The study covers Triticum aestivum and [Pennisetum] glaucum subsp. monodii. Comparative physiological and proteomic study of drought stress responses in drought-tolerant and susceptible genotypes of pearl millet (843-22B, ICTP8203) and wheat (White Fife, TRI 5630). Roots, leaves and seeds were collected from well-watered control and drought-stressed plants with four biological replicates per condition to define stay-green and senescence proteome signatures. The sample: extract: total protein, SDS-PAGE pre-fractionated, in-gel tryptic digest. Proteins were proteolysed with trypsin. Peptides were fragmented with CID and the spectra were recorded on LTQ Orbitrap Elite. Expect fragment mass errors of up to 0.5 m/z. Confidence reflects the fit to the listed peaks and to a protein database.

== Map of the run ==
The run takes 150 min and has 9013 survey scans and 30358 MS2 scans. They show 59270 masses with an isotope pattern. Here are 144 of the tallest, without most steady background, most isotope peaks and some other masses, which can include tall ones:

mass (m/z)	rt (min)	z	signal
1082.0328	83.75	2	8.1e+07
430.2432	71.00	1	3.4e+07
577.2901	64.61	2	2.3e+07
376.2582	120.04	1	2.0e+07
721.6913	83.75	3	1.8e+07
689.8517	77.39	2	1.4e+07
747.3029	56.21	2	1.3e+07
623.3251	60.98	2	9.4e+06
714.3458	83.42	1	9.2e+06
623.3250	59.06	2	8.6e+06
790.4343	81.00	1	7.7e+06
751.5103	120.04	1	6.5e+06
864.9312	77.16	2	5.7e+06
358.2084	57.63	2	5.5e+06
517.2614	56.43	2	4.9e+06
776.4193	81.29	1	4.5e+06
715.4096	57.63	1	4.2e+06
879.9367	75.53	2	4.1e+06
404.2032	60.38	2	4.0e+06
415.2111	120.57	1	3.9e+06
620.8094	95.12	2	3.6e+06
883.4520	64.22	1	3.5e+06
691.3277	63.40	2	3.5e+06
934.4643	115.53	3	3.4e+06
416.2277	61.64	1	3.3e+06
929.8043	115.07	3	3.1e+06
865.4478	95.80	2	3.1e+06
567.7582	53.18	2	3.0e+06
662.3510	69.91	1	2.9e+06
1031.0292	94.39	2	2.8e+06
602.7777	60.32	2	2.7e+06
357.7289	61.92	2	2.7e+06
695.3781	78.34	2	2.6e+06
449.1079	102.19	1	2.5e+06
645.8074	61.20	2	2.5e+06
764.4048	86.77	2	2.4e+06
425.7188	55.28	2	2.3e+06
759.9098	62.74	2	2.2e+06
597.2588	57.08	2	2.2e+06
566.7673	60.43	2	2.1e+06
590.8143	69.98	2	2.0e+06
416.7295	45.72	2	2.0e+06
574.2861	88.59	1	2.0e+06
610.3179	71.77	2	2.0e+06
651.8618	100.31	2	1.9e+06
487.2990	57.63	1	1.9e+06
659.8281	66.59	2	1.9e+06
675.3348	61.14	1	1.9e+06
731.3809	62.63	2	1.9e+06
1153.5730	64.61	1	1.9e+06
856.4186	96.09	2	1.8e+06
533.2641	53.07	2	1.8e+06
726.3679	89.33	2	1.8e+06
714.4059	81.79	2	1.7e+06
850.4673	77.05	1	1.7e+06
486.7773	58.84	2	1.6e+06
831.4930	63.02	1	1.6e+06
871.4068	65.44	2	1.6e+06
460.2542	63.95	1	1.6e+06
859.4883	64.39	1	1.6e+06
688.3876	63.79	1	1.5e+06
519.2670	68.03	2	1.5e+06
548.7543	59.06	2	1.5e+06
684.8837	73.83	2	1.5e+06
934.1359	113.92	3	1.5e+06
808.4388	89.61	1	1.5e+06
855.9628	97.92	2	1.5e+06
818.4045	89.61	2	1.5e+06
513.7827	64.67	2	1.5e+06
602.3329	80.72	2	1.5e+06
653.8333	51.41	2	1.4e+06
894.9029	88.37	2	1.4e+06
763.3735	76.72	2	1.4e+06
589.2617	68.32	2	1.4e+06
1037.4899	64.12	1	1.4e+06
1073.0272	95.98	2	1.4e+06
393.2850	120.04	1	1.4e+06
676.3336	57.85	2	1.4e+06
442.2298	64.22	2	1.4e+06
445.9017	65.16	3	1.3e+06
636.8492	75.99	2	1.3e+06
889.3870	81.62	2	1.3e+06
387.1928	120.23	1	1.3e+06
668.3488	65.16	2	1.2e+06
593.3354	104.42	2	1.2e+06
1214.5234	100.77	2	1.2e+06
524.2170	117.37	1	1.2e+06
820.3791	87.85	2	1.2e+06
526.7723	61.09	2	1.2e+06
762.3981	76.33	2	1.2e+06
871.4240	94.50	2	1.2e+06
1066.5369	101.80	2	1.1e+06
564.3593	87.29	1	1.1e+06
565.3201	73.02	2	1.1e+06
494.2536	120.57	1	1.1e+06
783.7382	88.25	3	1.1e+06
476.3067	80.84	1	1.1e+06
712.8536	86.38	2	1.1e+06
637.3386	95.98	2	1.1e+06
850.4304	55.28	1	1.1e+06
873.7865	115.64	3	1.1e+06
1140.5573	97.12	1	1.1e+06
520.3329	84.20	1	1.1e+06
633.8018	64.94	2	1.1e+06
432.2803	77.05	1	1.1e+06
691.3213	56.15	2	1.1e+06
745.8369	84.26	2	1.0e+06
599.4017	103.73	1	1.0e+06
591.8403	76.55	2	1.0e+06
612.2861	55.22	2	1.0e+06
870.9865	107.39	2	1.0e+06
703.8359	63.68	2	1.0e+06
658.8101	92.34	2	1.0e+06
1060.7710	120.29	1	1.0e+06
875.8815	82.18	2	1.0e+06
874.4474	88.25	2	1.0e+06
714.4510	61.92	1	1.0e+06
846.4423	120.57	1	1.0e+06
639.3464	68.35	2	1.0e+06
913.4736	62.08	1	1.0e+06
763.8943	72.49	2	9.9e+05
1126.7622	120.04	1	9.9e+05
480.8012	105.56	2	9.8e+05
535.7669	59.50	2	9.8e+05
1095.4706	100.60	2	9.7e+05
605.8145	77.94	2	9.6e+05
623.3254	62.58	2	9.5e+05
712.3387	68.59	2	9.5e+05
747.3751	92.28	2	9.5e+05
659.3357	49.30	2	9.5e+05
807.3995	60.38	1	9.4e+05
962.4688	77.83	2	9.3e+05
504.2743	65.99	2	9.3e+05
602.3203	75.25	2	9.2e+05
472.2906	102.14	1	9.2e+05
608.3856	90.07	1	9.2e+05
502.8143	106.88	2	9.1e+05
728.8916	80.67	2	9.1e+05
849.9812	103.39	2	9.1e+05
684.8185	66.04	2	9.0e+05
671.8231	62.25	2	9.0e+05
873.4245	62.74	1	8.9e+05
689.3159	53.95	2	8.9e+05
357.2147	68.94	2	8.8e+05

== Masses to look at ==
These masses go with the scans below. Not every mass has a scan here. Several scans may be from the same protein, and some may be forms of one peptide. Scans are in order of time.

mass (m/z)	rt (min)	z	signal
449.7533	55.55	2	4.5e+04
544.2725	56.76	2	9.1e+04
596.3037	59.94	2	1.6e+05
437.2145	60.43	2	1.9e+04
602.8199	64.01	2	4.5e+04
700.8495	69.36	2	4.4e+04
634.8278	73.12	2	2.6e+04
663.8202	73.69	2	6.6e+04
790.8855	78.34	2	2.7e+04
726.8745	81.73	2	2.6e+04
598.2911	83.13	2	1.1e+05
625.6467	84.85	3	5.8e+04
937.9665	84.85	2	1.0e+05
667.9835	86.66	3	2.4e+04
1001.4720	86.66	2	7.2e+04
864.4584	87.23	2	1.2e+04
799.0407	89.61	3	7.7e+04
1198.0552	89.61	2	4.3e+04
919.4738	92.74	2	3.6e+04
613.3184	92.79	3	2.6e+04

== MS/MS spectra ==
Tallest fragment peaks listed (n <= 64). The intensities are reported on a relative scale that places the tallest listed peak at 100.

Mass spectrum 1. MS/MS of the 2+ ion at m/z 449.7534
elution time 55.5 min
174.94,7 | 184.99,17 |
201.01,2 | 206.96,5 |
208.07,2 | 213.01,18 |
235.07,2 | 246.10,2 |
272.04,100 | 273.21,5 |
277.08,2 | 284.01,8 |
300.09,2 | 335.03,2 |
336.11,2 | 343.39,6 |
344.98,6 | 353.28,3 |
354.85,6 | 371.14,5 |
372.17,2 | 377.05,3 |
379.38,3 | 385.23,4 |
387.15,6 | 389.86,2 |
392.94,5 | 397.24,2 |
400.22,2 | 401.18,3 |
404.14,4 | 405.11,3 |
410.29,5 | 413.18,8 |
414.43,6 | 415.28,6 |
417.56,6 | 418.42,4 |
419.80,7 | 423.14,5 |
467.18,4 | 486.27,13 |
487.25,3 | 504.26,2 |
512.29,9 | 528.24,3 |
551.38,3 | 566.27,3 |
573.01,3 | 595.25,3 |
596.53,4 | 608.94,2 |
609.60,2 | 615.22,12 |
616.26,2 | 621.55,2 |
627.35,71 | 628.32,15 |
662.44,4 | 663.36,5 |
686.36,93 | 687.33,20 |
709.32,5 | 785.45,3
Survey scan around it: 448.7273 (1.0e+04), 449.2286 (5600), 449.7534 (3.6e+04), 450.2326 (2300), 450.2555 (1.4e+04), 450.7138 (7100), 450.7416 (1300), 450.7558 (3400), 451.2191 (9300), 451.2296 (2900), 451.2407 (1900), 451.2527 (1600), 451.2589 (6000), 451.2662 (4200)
Ion assignments: 174.94 = y1, 184.99 = a2, 213.01 = b2, 272.04 = y2, 284.01 = b3, 387.15 = y3, 413.18 = b4, 486.27 = y4, 487.25 = y4 isotope, 512.29 = b5, 615.22 = y5, 616.26 = y5 isotope, 627.35 = b6, 628.32 = b6 isotope, 686.36 = y6, 687.33 = y6 isotope, 785.45 = y7
Peptide candidates:
1. IVAEVDPR, probability 99%
Source protein: SHSP domain-containing protein (CFC21_011113, A0A9R1DMG0, Triticum aestivum)

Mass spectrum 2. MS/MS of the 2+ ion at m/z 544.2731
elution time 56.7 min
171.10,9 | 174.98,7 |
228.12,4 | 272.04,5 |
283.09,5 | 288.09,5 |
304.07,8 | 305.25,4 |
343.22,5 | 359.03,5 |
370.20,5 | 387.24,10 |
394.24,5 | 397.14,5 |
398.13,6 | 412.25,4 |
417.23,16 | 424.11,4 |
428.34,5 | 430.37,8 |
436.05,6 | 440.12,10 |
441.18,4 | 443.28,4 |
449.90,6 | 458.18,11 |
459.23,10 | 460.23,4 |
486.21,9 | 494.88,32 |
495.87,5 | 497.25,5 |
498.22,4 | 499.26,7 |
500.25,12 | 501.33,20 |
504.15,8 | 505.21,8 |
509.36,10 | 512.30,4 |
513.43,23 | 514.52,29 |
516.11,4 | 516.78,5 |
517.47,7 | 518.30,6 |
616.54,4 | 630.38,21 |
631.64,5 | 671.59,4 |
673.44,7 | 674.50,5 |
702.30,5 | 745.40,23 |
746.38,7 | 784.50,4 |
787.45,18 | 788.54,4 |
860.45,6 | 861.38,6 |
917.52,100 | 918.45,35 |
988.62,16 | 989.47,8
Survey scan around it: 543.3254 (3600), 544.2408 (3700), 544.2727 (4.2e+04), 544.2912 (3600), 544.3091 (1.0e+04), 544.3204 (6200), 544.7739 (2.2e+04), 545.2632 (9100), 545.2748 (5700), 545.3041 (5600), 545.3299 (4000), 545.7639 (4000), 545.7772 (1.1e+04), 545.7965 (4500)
Ion assignments: 171.10 = b2, 174.98 = y1, 228.12 = b3, 304.07 = y2, 343.22 = b4, 417.23 = y3, 440.12 = b5-H2O, 458.18 = b5, 494.88 = y9(2+), 630.38 = y5, 745.40 = y6, 746.38 = y6 isotope, 784.50 = b8, 860.45 = y7, 917.52 = y8, 918.45 = y8 isotope, 988.62 = y9, 989.47 = y9 isotope
Peptide candidates:
1. VAGDDVNLER, probability 99%
Source protein: Riboflavin synthase (CFC21_064701, A0A9R1KKH3, Triticum aestivum)

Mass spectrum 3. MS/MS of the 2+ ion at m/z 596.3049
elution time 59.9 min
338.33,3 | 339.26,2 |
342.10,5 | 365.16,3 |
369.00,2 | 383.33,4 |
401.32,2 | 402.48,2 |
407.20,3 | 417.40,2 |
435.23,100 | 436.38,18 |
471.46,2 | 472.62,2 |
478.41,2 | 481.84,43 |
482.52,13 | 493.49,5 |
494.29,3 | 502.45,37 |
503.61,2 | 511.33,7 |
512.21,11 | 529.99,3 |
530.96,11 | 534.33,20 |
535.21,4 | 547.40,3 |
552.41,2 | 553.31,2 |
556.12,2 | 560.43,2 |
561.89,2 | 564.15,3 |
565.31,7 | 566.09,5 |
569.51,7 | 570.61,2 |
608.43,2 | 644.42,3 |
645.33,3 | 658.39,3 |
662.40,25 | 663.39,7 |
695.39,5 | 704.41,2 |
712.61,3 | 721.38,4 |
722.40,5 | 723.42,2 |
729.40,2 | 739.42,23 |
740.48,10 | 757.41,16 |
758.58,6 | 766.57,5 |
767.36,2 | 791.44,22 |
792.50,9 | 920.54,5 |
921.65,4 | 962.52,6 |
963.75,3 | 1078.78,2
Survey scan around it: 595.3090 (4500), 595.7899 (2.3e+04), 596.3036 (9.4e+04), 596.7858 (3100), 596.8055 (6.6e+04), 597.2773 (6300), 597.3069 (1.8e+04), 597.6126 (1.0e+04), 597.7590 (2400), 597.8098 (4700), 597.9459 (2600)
Ion assignments: 338.33 = y2, 383.33 = b4-H2O, 435.23 = y3, 436.38 = y3 isotope, 502.45 = y8-H2O(2+), 511.33 = y8(2+), 512.21 = b5-H2O, 530.96 = y9-H2O(2+), 534.33 = y4, 535.21 = y4 isotope, 644.42 = y5-H2O, 645.33 = y5-NH3, 658.39 = b6, 662.40 = y5, 663.39 = y5 isotope, 729.40 = a7, 739.42 = b7-H2O, 740.48 = b7-H2O isotope, 757.41 = b7, 758.58 = b7 isotope, 791.44 = y6, 792.50 = y6 isotope, 920.54 = y7
Peptide candidates:
1. LGTEEQVPYR, probability 99%
Source protein: Anaphase-promoting complex subunit 4-like WD40 domain-containing protein (CFC21_099784, A0A9R1LZX8, Triticum aestivum)

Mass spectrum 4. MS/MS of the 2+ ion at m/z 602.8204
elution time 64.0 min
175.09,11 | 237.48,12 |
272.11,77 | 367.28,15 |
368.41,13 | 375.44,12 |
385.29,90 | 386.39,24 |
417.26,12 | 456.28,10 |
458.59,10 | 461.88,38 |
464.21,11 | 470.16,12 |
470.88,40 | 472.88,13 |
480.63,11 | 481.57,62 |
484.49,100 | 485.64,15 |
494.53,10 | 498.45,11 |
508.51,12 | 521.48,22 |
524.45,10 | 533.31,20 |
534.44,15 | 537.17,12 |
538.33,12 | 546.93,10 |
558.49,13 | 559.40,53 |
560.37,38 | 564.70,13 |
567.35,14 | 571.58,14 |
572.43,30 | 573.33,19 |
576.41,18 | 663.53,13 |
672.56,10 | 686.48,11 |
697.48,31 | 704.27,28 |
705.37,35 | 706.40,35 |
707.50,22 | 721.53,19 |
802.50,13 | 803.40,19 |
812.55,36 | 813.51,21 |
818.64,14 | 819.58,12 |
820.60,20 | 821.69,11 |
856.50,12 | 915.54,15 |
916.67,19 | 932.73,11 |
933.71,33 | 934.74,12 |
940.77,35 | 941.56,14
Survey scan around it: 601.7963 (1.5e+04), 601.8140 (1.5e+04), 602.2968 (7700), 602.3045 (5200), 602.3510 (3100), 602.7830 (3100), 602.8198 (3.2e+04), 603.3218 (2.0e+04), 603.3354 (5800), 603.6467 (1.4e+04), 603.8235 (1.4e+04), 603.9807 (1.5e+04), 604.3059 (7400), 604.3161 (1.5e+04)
Ion assignments: 175.09 = y1, 272.11 = y2, 375.44 = b3-H2O, 385.29 = y3, 386.39 = y3 isotope, 470.88 = y8(2+), 484.49 = y4, 485.64 = y4 isotope, 508.51 = b4, 521.48 = y9(2+), 697.48 = y6, 721.53 = b6, 802.50 = b7-H2O, 812.55 = y7, 813.51 = y7 isotope, 820.60 = b7, 821.69 = b7 isotope, 915.54 = b8-H2O, 916.67 = b8-NH3, 933.71 = b8, 934.74 = b8 isotope, 940.77 = y8
Peptide candidates:
1. YTQDNVVLPR, probability 99%
Source protein: Riboflavin synthase (CFC21_064701, A0A9R1KKH3, Triticum aestivum)

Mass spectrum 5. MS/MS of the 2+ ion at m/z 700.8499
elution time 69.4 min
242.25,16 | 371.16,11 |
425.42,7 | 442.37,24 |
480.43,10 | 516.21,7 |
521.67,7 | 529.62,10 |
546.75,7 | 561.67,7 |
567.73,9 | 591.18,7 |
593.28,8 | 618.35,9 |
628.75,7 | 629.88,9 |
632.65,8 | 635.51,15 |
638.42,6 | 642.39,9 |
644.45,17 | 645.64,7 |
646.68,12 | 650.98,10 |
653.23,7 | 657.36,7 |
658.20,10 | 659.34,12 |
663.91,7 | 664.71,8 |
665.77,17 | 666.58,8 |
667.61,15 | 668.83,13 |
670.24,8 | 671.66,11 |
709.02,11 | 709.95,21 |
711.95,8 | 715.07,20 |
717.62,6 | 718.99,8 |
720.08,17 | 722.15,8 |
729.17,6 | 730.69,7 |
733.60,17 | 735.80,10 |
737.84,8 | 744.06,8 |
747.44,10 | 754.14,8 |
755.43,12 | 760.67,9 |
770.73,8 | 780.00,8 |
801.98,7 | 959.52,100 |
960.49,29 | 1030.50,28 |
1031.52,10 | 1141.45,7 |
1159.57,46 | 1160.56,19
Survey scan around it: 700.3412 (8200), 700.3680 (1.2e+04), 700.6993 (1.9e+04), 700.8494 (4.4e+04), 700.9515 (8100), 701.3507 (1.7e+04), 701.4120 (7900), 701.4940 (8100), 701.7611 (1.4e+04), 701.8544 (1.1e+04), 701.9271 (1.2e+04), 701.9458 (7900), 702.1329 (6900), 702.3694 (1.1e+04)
Ion assignments: 242.25 = b2 or y2-H2O, 371.16 = b3, 425.42 = b4-NH3, 442.37 = b4, 480.43 = y9(2+), 644.45 = y12(2+), 747.44 = y7, 959.52 = y9, 960.49 = y9 isotope, 1030.50 = y10, 1031.52 = y10 isotope, 1159.57 = y11, 1160.56 = y11 isotope
Peptide candidates:
1. LQEAPDDSDGLLK, probability 99%
Source protein: Tudor domain-containing protein (CFC21_083741, A0A9R1L6S1, Triticum aestivum)

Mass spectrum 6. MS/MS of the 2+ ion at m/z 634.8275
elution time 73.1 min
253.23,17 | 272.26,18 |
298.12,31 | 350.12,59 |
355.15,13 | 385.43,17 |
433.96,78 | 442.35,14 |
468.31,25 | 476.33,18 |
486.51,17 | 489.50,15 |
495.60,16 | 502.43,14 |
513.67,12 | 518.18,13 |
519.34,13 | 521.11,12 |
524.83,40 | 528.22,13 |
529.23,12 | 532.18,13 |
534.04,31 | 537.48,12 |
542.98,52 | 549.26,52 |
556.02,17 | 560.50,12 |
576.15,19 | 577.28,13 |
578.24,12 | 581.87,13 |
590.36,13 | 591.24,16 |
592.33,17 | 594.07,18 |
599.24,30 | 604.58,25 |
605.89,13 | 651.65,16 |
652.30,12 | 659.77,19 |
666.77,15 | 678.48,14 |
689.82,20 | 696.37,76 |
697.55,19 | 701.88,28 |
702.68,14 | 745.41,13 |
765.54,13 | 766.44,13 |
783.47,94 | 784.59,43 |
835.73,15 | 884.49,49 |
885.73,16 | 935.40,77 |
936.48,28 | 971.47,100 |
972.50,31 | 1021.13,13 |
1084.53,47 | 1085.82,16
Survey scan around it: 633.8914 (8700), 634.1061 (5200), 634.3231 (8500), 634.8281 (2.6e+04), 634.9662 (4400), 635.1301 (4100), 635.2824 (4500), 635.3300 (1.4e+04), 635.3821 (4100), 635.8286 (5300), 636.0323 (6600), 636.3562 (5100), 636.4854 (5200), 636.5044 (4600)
Ion assignments: 298.12 = b3, 468.31 = b5-H2O, 542.98 = y10(2+), 549.26 = y5, 696.37 = y6, 697.55 = y6 isotope, 783.47 = y7, 784.59 = y7 isotope, 884.49 = y8, 971.47 = y9, 972.50 = y9 isotope, 1084.53 = y10
Peptide candidates:
1. ALLSTSFDSTAR, probability 99%
Source protein: Anaphase-promoting complex subunit 4-like WD40 domain-containing protein (CFC21_099784, A0A9R1LZX8, Triticum aestivum)

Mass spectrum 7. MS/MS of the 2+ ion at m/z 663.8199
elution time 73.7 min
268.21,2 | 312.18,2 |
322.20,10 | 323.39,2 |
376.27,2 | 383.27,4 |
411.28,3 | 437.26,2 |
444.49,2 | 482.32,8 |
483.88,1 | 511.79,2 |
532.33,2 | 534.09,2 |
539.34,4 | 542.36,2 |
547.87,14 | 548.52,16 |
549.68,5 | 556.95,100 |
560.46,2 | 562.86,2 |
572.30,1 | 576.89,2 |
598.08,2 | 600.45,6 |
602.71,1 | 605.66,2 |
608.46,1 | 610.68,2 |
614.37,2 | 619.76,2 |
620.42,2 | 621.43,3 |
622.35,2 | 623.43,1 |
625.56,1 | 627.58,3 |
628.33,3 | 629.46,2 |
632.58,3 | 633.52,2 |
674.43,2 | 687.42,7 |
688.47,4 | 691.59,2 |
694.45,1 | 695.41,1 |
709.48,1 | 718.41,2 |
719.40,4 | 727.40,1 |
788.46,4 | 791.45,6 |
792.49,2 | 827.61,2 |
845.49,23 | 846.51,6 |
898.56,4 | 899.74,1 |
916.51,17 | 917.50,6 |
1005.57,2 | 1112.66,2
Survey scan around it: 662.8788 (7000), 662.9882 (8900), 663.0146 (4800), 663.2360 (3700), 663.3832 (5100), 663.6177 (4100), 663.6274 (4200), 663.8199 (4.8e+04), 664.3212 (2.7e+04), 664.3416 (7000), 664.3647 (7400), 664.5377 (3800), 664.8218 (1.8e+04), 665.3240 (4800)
Ion assignments: 322.20 = y2, 383.27 = a4, 411.28 = b4, 482.32 = b5, 539.34 = b6, 547.87 = y10-H2O(2+), 556.95 = y10(2+), 600.45 = y4, 614.37 = y11(2+), 687.42 = y5, 688.47 = y5 isotope, 788.46 = y6, 845.49 = y7, 846.51 = y7 isotope, 898.56 = y8-H2O, 899.74 = y8-H2O isotope, 916.51 = y8, 917.50 = y8 isotope, 1005.57 = b10, 1112.66 = y10
Peptide candidates:
1. VDPVAGTSYDFR, probability 99%
Source protein: Aldose 1-epimerase (CAMPLR22A2D_LOCUS3241, A0A7H4LJ41, Triticum aestivum)

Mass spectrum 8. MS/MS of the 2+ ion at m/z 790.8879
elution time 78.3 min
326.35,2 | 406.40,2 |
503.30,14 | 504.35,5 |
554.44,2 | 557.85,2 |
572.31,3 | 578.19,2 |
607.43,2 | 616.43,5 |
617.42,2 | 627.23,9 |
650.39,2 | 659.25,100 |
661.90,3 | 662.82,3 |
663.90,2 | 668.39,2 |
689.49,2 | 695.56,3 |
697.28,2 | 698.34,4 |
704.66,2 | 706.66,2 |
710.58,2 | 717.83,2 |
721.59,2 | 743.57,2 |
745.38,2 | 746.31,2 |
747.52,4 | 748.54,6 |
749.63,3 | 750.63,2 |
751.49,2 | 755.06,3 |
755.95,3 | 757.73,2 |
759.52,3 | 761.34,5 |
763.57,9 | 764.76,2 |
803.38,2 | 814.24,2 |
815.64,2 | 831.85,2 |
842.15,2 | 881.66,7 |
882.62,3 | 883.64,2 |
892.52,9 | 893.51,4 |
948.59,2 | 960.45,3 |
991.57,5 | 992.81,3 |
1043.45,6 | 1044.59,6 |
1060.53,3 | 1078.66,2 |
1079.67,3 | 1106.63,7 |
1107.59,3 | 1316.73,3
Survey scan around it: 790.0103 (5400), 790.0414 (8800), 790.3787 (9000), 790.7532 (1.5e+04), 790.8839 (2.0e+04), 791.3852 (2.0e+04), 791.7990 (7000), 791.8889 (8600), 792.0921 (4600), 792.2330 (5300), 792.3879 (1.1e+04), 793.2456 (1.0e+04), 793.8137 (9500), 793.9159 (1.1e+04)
Ion assignments: 503.30 = y5, 504.35 = y5 isotope, 572.31 = b5-H2O, 616.43 = y6, 617.42 = y6 isotope, 659.25 = y12(2+), 689.49 = b6, 745.38 = y7-H2O, 763.57 = y7, 764.76 = y7 isotope, 892.52 = y8, 893.51 = y8 isotope, 991.57 = y9, 1060.53 = b9-H2O, 1078.66 = b9, 1106.63 = y10, 1107.59 = y10 isotope, 1316.73 = y12
Peptide candidates:
1. YTPLDVEM[Oxidation]LPSSGR, probability 95%
Source protein: Aldose 1-epimerase (CAMPLR22A2D_LOCUS3241, A0A7H4LJ41, Triticum aestivum)

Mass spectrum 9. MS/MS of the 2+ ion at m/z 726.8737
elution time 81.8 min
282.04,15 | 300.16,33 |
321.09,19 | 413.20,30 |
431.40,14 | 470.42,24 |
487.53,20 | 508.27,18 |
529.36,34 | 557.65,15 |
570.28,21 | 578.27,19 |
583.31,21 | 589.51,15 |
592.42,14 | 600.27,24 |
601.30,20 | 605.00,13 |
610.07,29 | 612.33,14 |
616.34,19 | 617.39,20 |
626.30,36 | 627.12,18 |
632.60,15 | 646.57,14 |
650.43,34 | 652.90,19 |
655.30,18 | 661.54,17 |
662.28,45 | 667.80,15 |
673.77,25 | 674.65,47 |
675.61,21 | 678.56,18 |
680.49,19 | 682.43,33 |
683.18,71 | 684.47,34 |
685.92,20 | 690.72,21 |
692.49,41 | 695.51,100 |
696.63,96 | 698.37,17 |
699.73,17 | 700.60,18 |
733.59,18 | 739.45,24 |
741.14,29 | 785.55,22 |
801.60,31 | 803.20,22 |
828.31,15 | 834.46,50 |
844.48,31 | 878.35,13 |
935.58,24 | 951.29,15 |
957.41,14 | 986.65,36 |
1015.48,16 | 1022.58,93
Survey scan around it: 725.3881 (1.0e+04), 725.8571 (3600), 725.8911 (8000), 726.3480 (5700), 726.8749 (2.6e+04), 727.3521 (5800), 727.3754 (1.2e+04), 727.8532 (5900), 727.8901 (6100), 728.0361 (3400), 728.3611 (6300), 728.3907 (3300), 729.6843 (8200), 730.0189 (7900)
Ion assignments: 300.16 = b3-H2O, 321.09 = y3, 413.20 = b4-H2O, 431.40 = b4, 650.43 = y6, 785.55 = b8-H2O, 834.46 = y8, 935.58 = y9, 1015.48 = b10-H2O, 1022.58 = y10
Peptide candidates:
1. DTTISTLATEVSSK, probability 90%
Source protein: MPN domain-containing protein (LOC123190651, W5AVS5, Triticum aestivum)

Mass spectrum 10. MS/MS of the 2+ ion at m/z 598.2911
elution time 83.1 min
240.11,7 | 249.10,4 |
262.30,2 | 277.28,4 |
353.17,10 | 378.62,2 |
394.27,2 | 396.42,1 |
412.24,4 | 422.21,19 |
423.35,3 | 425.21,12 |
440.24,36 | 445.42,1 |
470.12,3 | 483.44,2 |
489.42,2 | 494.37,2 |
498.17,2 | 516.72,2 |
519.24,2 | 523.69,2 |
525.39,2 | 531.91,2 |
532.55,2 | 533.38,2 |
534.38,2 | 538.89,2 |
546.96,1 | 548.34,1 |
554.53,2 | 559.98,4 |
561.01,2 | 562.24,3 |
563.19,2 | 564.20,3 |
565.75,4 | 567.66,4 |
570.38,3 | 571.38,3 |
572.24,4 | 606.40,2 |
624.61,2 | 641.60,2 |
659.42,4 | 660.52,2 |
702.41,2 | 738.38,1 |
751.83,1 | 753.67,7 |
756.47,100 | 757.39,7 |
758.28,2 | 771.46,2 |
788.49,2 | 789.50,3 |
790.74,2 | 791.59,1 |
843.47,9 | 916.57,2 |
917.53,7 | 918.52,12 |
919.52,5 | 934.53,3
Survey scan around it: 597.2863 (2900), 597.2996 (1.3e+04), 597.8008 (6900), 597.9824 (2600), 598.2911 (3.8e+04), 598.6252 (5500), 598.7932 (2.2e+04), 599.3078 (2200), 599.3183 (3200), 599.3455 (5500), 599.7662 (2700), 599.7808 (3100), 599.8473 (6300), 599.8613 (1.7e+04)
Ion assignments: 249.10 = a2, 277.28 = b2, 412.24 = a3, 422.21 = b3-H2O, 423.35 = b3-H2O isotope, 440.24 = b3, 572.24 = y5, 756.47 = y7, 757.39 = y7 isotope, 917.53 = b8-NH3, 934.53 = b8
Peptide candidates:
1. [Acetyl]-M[Oxidation]SYLAPVNSR, probability 70%
Source protein: Uncharacterized protein (LOC123189616, A0A3B6B2C2, Triticum aestivum), if the peptide is right

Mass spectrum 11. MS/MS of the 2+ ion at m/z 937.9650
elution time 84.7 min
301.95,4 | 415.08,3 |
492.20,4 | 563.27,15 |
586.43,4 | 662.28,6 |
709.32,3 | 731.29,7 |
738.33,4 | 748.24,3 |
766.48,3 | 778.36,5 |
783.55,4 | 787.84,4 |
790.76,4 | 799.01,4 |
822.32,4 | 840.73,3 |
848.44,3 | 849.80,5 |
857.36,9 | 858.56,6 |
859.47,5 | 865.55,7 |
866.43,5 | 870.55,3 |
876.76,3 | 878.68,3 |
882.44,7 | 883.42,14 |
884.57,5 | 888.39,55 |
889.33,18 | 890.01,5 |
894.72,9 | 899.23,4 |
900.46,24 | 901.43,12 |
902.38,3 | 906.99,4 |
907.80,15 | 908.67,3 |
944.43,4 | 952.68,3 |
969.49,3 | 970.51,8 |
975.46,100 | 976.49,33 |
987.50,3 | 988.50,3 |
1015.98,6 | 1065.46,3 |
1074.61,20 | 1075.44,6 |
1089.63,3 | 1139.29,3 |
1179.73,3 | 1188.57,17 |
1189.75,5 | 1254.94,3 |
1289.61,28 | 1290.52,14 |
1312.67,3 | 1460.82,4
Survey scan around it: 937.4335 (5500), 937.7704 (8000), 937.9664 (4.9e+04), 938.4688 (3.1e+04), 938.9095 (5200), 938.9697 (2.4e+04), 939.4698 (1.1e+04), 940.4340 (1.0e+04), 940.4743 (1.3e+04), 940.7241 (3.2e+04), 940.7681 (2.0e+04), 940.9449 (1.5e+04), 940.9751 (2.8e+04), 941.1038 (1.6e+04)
Ion assignments: 301.95 = b2, 415.08 = b3, 492.20 = y4, 563.27 = y5, 662.28 = y6, 882.44 = b7-H2O, 883.42 = b7-NH3, 884.57 = b7-NH3 isotope, 888.39 = y8, 889.33 = y8 isotope, 900.46 = b7, 901.43 = b7 isotope, 969.49 = b8-H2O, 970.51 = b8-NH3, 975.46 = y9, 976.49 = y9 isotope, 987.50 = b8, 1074.61 = y10, 1075.44 = y10 isotope, 1188.57 = y11, 1189.75 = y11 isotope, 1289.61 = y12, 1290.52 = y12 isotope, 1312.67 = b11, 1460.82 = y13
Peptide candidates:
1. DWLK[Carbamyl]TNVSPEVAESTR, probability 90%
Source protein: Triosephosphate isomerase, cytosolic (tpis, Q9FS79, Triticum aestivum)

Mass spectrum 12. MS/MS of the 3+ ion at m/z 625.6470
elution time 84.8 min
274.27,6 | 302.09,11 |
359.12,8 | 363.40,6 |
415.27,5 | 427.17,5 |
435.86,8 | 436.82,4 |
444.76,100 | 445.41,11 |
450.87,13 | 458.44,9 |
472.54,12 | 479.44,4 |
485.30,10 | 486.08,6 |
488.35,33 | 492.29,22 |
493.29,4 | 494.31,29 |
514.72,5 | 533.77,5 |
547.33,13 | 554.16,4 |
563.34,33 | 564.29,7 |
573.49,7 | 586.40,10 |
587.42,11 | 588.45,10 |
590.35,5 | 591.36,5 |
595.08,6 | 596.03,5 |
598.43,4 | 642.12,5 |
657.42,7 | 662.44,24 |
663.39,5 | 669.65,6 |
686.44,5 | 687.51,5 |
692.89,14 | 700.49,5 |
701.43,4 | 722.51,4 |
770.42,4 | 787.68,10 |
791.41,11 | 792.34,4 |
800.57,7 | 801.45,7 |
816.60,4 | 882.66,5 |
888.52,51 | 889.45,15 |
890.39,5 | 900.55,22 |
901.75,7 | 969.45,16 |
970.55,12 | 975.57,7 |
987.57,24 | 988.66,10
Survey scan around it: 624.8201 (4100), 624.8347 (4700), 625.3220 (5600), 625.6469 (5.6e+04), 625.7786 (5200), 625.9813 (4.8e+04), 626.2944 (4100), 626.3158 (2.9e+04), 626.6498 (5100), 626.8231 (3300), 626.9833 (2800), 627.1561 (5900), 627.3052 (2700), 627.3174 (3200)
Same neutral mass as scan 11, in a different charge state and at about the same time. The peaks in common include scan 11's b3, b7, b8, y4, y5, y6, y8 and y9.
Ion assignments: 274.27 = a2, 302.09 = b2, 363.40 = y3, 415.27 = b3, 444.76 = y8(2+), 450.87 = b7(2+), 485.30 = b8-H2O(2+), 488.35 = y9(2+), 492.29 = y4, 493.29 = y4 isotope, 494.31 = b8(2+), 563.34 = y5, 564.29 = y5 isotope, 586.40 = b4, 587.42 = y15(3+), 662.44 = y6, 663.39 = y6 isotope, 787.68 = y14(2+), 791.41 = y7, 792.34 = y7 isotope, 800.57 = b14(2+), 888.52 = y8, 889.45 = y8 isotope, 900.55 = b7, 975.57 = y9, 987.57 = b8, 988.66 = b8 isotope
Peptide candidates:
1. DWLK[Carbamyl]TNVSPEVAESTR, probability 85%
Source protein: Triosephosphate isomerase, cytosolic (tpis, Q9FS79, Triticum aestivum)

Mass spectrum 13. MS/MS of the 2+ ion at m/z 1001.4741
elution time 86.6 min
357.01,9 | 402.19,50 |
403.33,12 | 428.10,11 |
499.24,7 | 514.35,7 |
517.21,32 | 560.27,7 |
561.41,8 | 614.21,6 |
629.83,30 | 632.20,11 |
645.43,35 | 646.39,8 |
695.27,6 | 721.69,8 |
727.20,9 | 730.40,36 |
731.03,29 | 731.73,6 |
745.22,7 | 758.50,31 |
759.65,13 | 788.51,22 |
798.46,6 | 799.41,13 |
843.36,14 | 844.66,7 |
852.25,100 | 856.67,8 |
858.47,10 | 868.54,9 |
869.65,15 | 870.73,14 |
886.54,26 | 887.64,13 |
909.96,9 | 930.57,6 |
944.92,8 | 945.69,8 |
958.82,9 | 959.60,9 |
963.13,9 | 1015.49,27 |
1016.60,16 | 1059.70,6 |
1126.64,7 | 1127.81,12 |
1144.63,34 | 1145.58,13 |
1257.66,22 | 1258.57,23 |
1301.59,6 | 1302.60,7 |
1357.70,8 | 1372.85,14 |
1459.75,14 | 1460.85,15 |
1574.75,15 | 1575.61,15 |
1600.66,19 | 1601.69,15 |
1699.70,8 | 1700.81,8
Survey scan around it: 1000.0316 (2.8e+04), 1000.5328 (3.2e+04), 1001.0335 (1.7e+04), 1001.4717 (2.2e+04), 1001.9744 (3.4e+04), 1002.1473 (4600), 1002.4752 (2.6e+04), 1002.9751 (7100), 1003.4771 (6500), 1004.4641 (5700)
Ion assignments: 357.01 = b4, 402.19 = y4, 403.33 = y4 isotope, 428.10 = b5, 517.21 = y5, 629.83 = y11(2+), 645.43 = y6, 646.39 = y6 isotope, 727.20 = b8-H2O, 730.40 = y13(2+), 745.22 = b8, 758.50 = y7, 759.65 = y7 isotope, 852.25 = y16(2+), 858.47 = b9, 868.54 = y8-H2O, 886.54 = y8, 887.64 = y8 isotope, 944.92 = y18(2+), 1015.49 = y9, 1016.60 = y9 isotope, 1126.64 = y10-H2O, 1144.63 = y10, 1145.58 = y10 isotope, 1257.66 = y11, 1357.70 = b13, 1459.75 = y13, 1460.85 = y13 isotope, 1574.75 = y14, 1575.61 = y14 isotope, 1600.66 = b15, 1601.69 = b15 isotope, 1699.70 = b16, 1700.81 = b16 isotope
Peptide candidates:
1. [Acetyl]-AADGADSDLEEQLKDVGAR, probability 99%
Source protein: Tudor domain-containing protein (CFC21_083741, A0A9R1L6S1, Triticum aestivum)

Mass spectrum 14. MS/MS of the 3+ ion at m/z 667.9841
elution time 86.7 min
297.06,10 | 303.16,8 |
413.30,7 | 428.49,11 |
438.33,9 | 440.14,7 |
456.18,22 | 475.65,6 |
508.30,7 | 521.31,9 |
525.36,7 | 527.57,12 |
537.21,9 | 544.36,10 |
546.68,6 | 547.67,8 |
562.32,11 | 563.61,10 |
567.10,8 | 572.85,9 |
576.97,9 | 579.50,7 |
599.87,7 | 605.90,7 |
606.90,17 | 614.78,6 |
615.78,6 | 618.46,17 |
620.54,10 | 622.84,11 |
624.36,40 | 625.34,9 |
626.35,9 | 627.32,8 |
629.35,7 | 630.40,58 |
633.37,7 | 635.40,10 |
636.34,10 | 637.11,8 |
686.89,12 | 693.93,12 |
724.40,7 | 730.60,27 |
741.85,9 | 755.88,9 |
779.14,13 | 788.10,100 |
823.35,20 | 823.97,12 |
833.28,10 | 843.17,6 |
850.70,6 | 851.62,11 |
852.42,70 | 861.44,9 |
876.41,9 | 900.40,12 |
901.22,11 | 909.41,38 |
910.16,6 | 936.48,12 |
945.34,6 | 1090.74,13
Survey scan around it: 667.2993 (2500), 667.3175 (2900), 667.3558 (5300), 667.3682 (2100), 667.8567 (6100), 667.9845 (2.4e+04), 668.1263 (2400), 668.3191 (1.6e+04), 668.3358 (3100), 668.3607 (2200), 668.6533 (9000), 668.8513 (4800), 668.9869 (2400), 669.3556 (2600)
Ion assignments: 303.16 = y3, 508.30 = y9(2+), 572.85 = y10(2+), 606.90 = y17(3+), 622.84 = b12(2+), 629.35 = y11(2+), 630.40 = b7 or y18(3+), 686.89 = y12(2+), 730.60 = y13(2+), 788.10 = y14(2+), 823.35 = y15(2+), 850.70 = b16(2+), 909.41 = y17(2+)
Peptide candidates:
1. [Acetyl]-AADGADSDLEEQLKDVGAR, probability 99%
Source protein: Tudor domain-containing protein (CFC21_083741, A0A9R1L6S1, Triticum aestivum)

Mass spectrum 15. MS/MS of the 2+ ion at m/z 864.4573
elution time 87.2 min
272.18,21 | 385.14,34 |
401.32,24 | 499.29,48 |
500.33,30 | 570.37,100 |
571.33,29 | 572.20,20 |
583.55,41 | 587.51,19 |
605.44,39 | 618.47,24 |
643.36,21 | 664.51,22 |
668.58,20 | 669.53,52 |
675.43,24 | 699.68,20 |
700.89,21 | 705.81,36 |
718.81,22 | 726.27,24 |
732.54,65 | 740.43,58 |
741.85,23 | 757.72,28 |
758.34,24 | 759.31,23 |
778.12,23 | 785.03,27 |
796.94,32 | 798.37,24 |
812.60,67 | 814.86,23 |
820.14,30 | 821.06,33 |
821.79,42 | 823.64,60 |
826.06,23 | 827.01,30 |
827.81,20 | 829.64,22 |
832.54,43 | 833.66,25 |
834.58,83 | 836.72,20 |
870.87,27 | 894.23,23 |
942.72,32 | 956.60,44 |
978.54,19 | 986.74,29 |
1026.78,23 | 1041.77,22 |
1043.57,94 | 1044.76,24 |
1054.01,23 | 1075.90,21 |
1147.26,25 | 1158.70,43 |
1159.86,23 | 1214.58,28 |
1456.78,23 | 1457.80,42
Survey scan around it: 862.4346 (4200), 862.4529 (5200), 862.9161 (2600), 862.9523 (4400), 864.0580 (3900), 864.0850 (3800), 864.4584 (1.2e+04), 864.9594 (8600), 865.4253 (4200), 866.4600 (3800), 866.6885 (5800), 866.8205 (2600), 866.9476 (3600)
Ion assignments: 272.18 = y2, 385.14 = y3, 401.32 = b3, 499.29 = y4, 570.37 = y5, 571.33 = y5 isotope, 664.51 = y12(2+), 669.53 = y6, 740.43 = y7, 814.86 = y14(2+), 956.60 = y9, 1043.57 = y10, 1044.76 = y10 isotope, 1158.70 = b10, 1159.86 = b10 isotope, 1214.58 = y11, 1456.78 = b13
Peptide candidates:
1. VWDLK[Carbamyl]SSEAVANLPR, probability 90%
Source protein: Anaphase-promoting complex subunit 4-like WD40 domain-containing protein (CFC21_099784, A0A9R1LZX8, Triticum aestivum)

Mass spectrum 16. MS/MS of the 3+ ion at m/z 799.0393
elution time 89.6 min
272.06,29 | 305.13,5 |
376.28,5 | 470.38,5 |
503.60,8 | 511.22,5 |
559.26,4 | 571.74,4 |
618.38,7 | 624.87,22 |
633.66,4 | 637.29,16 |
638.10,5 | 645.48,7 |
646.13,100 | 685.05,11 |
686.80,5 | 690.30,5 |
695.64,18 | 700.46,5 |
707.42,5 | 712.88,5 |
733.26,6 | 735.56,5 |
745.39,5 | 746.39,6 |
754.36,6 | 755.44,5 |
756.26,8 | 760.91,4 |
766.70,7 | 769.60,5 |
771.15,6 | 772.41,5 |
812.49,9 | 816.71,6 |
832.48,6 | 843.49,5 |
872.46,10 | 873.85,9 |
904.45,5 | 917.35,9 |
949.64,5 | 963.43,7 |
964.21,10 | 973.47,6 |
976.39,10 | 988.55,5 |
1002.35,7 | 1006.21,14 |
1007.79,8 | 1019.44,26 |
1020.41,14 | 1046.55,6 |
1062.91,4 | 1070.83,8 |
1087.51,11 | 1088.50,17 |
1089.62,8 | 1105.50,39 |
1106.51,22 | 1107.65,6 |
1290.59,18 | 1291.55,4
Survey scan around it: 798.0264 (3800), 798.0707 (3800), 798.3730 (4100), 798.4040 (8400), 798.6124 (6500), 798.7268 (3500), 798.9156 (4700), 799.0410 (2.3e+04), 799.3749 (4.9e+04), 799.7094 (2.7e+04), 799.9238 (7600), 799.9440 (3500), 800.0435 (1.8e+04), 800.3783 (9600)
Ion assignments: 272.06 = y2, 470.38 = b5, 646.13 = y10(2+), 685.05 = b7, 695.64 = y11(2+), 754.36 = b8-H2O, 772.41 = b8, 812.49 = y13(2+), 917.35 = y7, 963.43 = y16(2+), 1006.21 = b10, 1046.55 = y8, 1087.51 = b11-H2O, 1088.50 = b11-NH3, 1089.62 = b11-NH3 isotope, 1105.50 = b11, 1106.51 = b11 isotope, 1290.59 = y10, 1291.55 = y10 isotope
Peptide candidates:
1. GVVDVTNSYAVPFEEDDK[Carbamyl]DPR, probability 85%
Source protein: MPN domain-containing protein (LOC123190651, W5AVS5, Triticum aestivum)

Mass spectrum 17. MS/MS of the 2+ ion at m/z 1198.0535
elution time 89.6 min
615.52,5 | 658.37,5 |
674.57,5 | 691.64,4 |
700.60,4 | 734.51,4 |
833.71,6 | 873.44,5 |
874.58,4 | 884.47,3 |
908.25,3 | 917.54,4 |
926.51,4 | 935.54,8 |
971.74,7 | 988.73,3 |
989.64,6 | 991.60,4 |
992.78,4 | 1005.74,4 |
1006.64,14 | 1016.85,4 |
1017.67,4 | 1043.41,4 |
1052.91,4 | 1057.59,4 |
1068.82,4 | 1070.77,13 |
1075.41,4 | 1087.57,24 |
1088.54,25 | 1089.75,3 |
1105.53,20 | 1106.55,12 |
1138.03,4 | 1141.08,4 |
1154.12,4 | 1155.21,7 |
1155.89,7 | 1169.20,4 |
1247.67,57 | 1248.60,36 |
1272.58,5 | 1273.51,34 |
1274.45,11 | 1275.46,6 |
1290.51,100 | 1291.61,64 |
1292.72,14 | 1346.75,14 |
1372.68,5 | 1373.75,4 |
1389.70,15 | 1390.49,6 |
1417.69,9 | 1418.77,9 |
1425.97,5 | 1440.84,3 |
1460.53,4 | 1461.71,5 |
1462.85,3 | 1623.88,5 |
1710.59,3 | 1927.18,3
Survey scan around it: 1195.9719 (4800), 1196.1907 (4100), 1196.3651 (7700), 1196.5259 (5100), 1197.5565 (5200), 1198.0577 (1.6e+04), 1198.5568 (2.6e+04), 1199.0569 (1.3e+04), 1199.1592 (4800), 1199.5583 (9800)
Ion assignments: 935.54 = b9, 989.64 = b10-NH3, 1006.64 = b10, 1070.77 = y18(2+), 1087.57 = b11-H2O, 1088.54 = b11-NH3, 1105.53 = b11, 1106.55 = b11 isotope, 1272.58 = y10-H2O, 1273.51 = y10-NH3, 1274.45 = y10-NH3 isotope, 1290.51 = y10, 1291.61 = y10 isotope, 1372.68 = y11-NH3, 1373.75 = y11-NH3 isotope, 1389.70 = y11, 1461.71 = b14-NH3, 1462.85 = b14-NH3 isotope, 1623.88 = y13
Peptide candidates:
1. GVVDVTNSYAVPFEEDDK[Carbamyl]DPR, probability 35%
Source protein: MPN domain-containing protein (LOC123190651, W5AVS5, Triticum aestivum), if the peptide is right

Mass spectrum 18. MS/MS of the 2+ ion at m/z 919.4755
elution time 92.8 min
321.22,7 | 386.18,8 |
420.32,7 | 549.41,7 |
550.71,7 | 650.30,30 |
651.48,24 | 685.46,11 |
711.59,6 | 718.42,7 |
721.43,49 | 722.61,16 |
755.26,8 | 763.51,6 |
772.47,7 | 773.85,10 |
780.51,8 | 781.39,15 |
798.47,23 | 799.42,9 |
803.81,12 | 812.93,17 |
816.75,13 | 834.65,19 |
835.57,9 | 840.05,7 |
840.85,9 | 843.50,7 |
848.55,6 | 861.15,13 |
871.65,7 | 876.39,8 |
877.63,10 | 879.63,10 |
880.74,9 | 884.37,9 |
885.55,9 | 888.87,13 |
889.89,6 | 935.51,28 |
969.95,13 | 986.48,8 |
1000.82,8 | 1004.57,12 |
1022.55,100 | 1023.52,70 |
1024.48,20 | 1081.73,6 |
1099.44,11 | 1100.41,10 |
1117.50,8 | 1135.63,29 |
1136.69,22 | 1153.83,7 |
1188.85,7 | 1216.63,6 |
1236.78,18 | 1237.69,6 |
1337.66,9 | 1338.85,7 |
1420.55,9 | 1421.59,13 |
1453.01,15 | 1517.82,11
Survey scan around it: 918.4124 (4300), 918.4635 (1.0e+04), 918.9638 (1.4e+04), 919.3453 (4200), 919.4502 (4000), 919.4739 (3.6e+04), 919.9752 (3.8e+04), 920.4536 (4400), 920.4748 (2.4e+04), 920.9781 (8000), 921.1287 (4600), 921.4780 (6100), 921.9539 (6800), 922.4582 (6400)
Against scan 9, this peptide measures about 385.20 Da heavier. Shared peaks include that scan's y3, y6, y8, y9 and y10.
Ion assignments: 321.22 = y3, 386.18 = b3, 420.32 = y4, 549.41 = y5, 650.30 = y6, 685.46 = b6-H2O, 721.43 = y7, 722.61 = y7 isotope, 798.47 = b7-H2O, 834.65 = y8, 835.57 = y8 isotope, 935.51 = y9, 986.48 = b9-H2O, 1004.57 = b9, 1022.55 = y10, 1023.52 = y10 isotope, 1117.50 = b10, 1135.63 = y11, 1136.69 = y11 isotope, 1188.85 = b11, 1236.78 = y12, 1237.69 = y12 isotope, 1337.66 = y13, 1338.85 = y13 isotope, 1453.01 = y14, 1517.82 = b14
Peptide candidates:
1. DVK[Carbamyl]DTTISTLATEVSSK, probability 90%
Source protein: MPN domain-containing protein (LOC123190651, W5AVS5, Triticum aestivum)

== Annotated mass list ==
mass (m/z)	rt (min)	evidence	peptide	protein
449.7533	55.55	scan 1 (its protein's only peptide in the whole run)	IVAEVDPR	SHSP domain-containing protein (A0A9R1DMG0) (rests on one peptide)
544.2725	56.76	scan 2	VAGDDVNLER	Riboflavin synthase (A0A9R1KKH3)
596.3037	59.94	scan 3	LGTEEQVPYR	Anaphase-promoting complex subunit 4-like WD40 domain-containing protein (A0A9R1LZX8)
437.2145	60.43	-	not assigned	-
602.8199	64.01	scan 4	YTQDNVVLPR	Riboflavin synthase (A0A9R1KKH3)
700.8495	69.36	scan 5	LQEAPDDSDGLLK	Tudor domain-containing protein (A0A9R1L6S1)
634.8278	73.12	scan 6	ALLSTSFDSTAR	Anaphase-promoting complex subunit 4-like WD40 domain-containing protein (A0A9R1LZX8)
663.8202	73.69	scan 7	VDPVAGTSYDFR	Aldose 1-epimerase (A0A7H4LJ41)
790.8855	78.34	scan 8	YTPLDVEM[Oxidation]LPSSGR	Aldose 1-epimerase (A0A7H4LJ41)
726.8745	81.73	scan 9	DTTISTLATEVSSK	MPN domain-containing protein (W5AVS5)
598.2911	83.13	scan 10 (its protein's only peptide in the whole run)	[Acetyl]-M[Oxidation]SYLAPVNSR (uncertain)	Uncharacterized protein (A0A3B6B2C2), if the peptide is right (rests on one peptide)
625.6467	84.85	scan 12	DWLK[Carbamyl]TNVSPEVAESTR	tpis
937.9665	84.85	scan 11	DWLK[Carbamyl]TNVSPEVAESTR	tpis
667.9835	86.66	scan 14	[Acetyl]-AADGADSDLEEQLKDVGAR	Tudor domain-containing protein (A0A9R1L6S1)
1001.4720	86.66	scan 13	[Acetyl]-AADGADSDLEEQLKDVGAR	Tudor domain-containing protein (A0A9R1L6S1)
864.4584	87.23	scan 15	VWDLK[Carbamyl]SSEAVANLPR	Anaphase-promoting complex subunit 4-like WD40 domain-containing protein (A0A9R1LZX8)
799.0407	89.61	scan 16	GVVDVTNSYAVPFEEDDK[Carbamyl]DPR	MPN domain-containing protein (W5AVS5)
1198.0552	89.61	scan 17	GVVDVTNSYAVPFEEDDK[Carbamyl]DPR (only a guess)	MPN domain-containing protein (W5AVS5), if the peptide is right
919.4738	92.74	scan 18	DVK[Carbamyl]DTTISTLATEVSSK	MPN domain-containing protein (W5AVS5)
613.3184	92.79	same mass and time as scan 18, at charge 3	DVK[Carbamyl]DTTISTLATEVSSK	MPN domain-containing protein (W5AVS5)

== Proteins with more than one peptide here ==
- Scans 2 and 4: 2 peptides of Riboflavin synthase (CFC21_064701, A0A9R1KKH3, Triticum aestivum). These scans cover residues 161-170 and 249-258 of its 292 residues.
- Scans 3, 6 and 15: 3 peptides of Anaphase-promoting complex subunit 4-like WD40 domain-containing protein (CFC21_099784, A0A9R1LZX8, Triticum aestivum). These scans cover residues 95-104, 221-235 and 343-354 of its 397 residues.
- Scans 5, 13 and 14: 2 peptides of Tudor domain-containing protein (CFC21_083741, A0A9R1L6S1, Triticum aestivum). These scans cover residues 242-273 of its 1077 residues.
- Scans 7 and 8: 2 peptides of Aldose 1-epimerase (CAMPLR22A2D_LOCUS3241, A0A7H4LJ41, Triticum aestivum). These scans cover residues 218-243 of its 360 residues.
- Scans 9, 16 and 18: 3 peptides of MPN domain-containing protein (LOC123190651, W5AVS5, Triticum aestivum). These scans cover residues 53-73 and 186-202 of its 310 residues. Scan 17 may belong here too.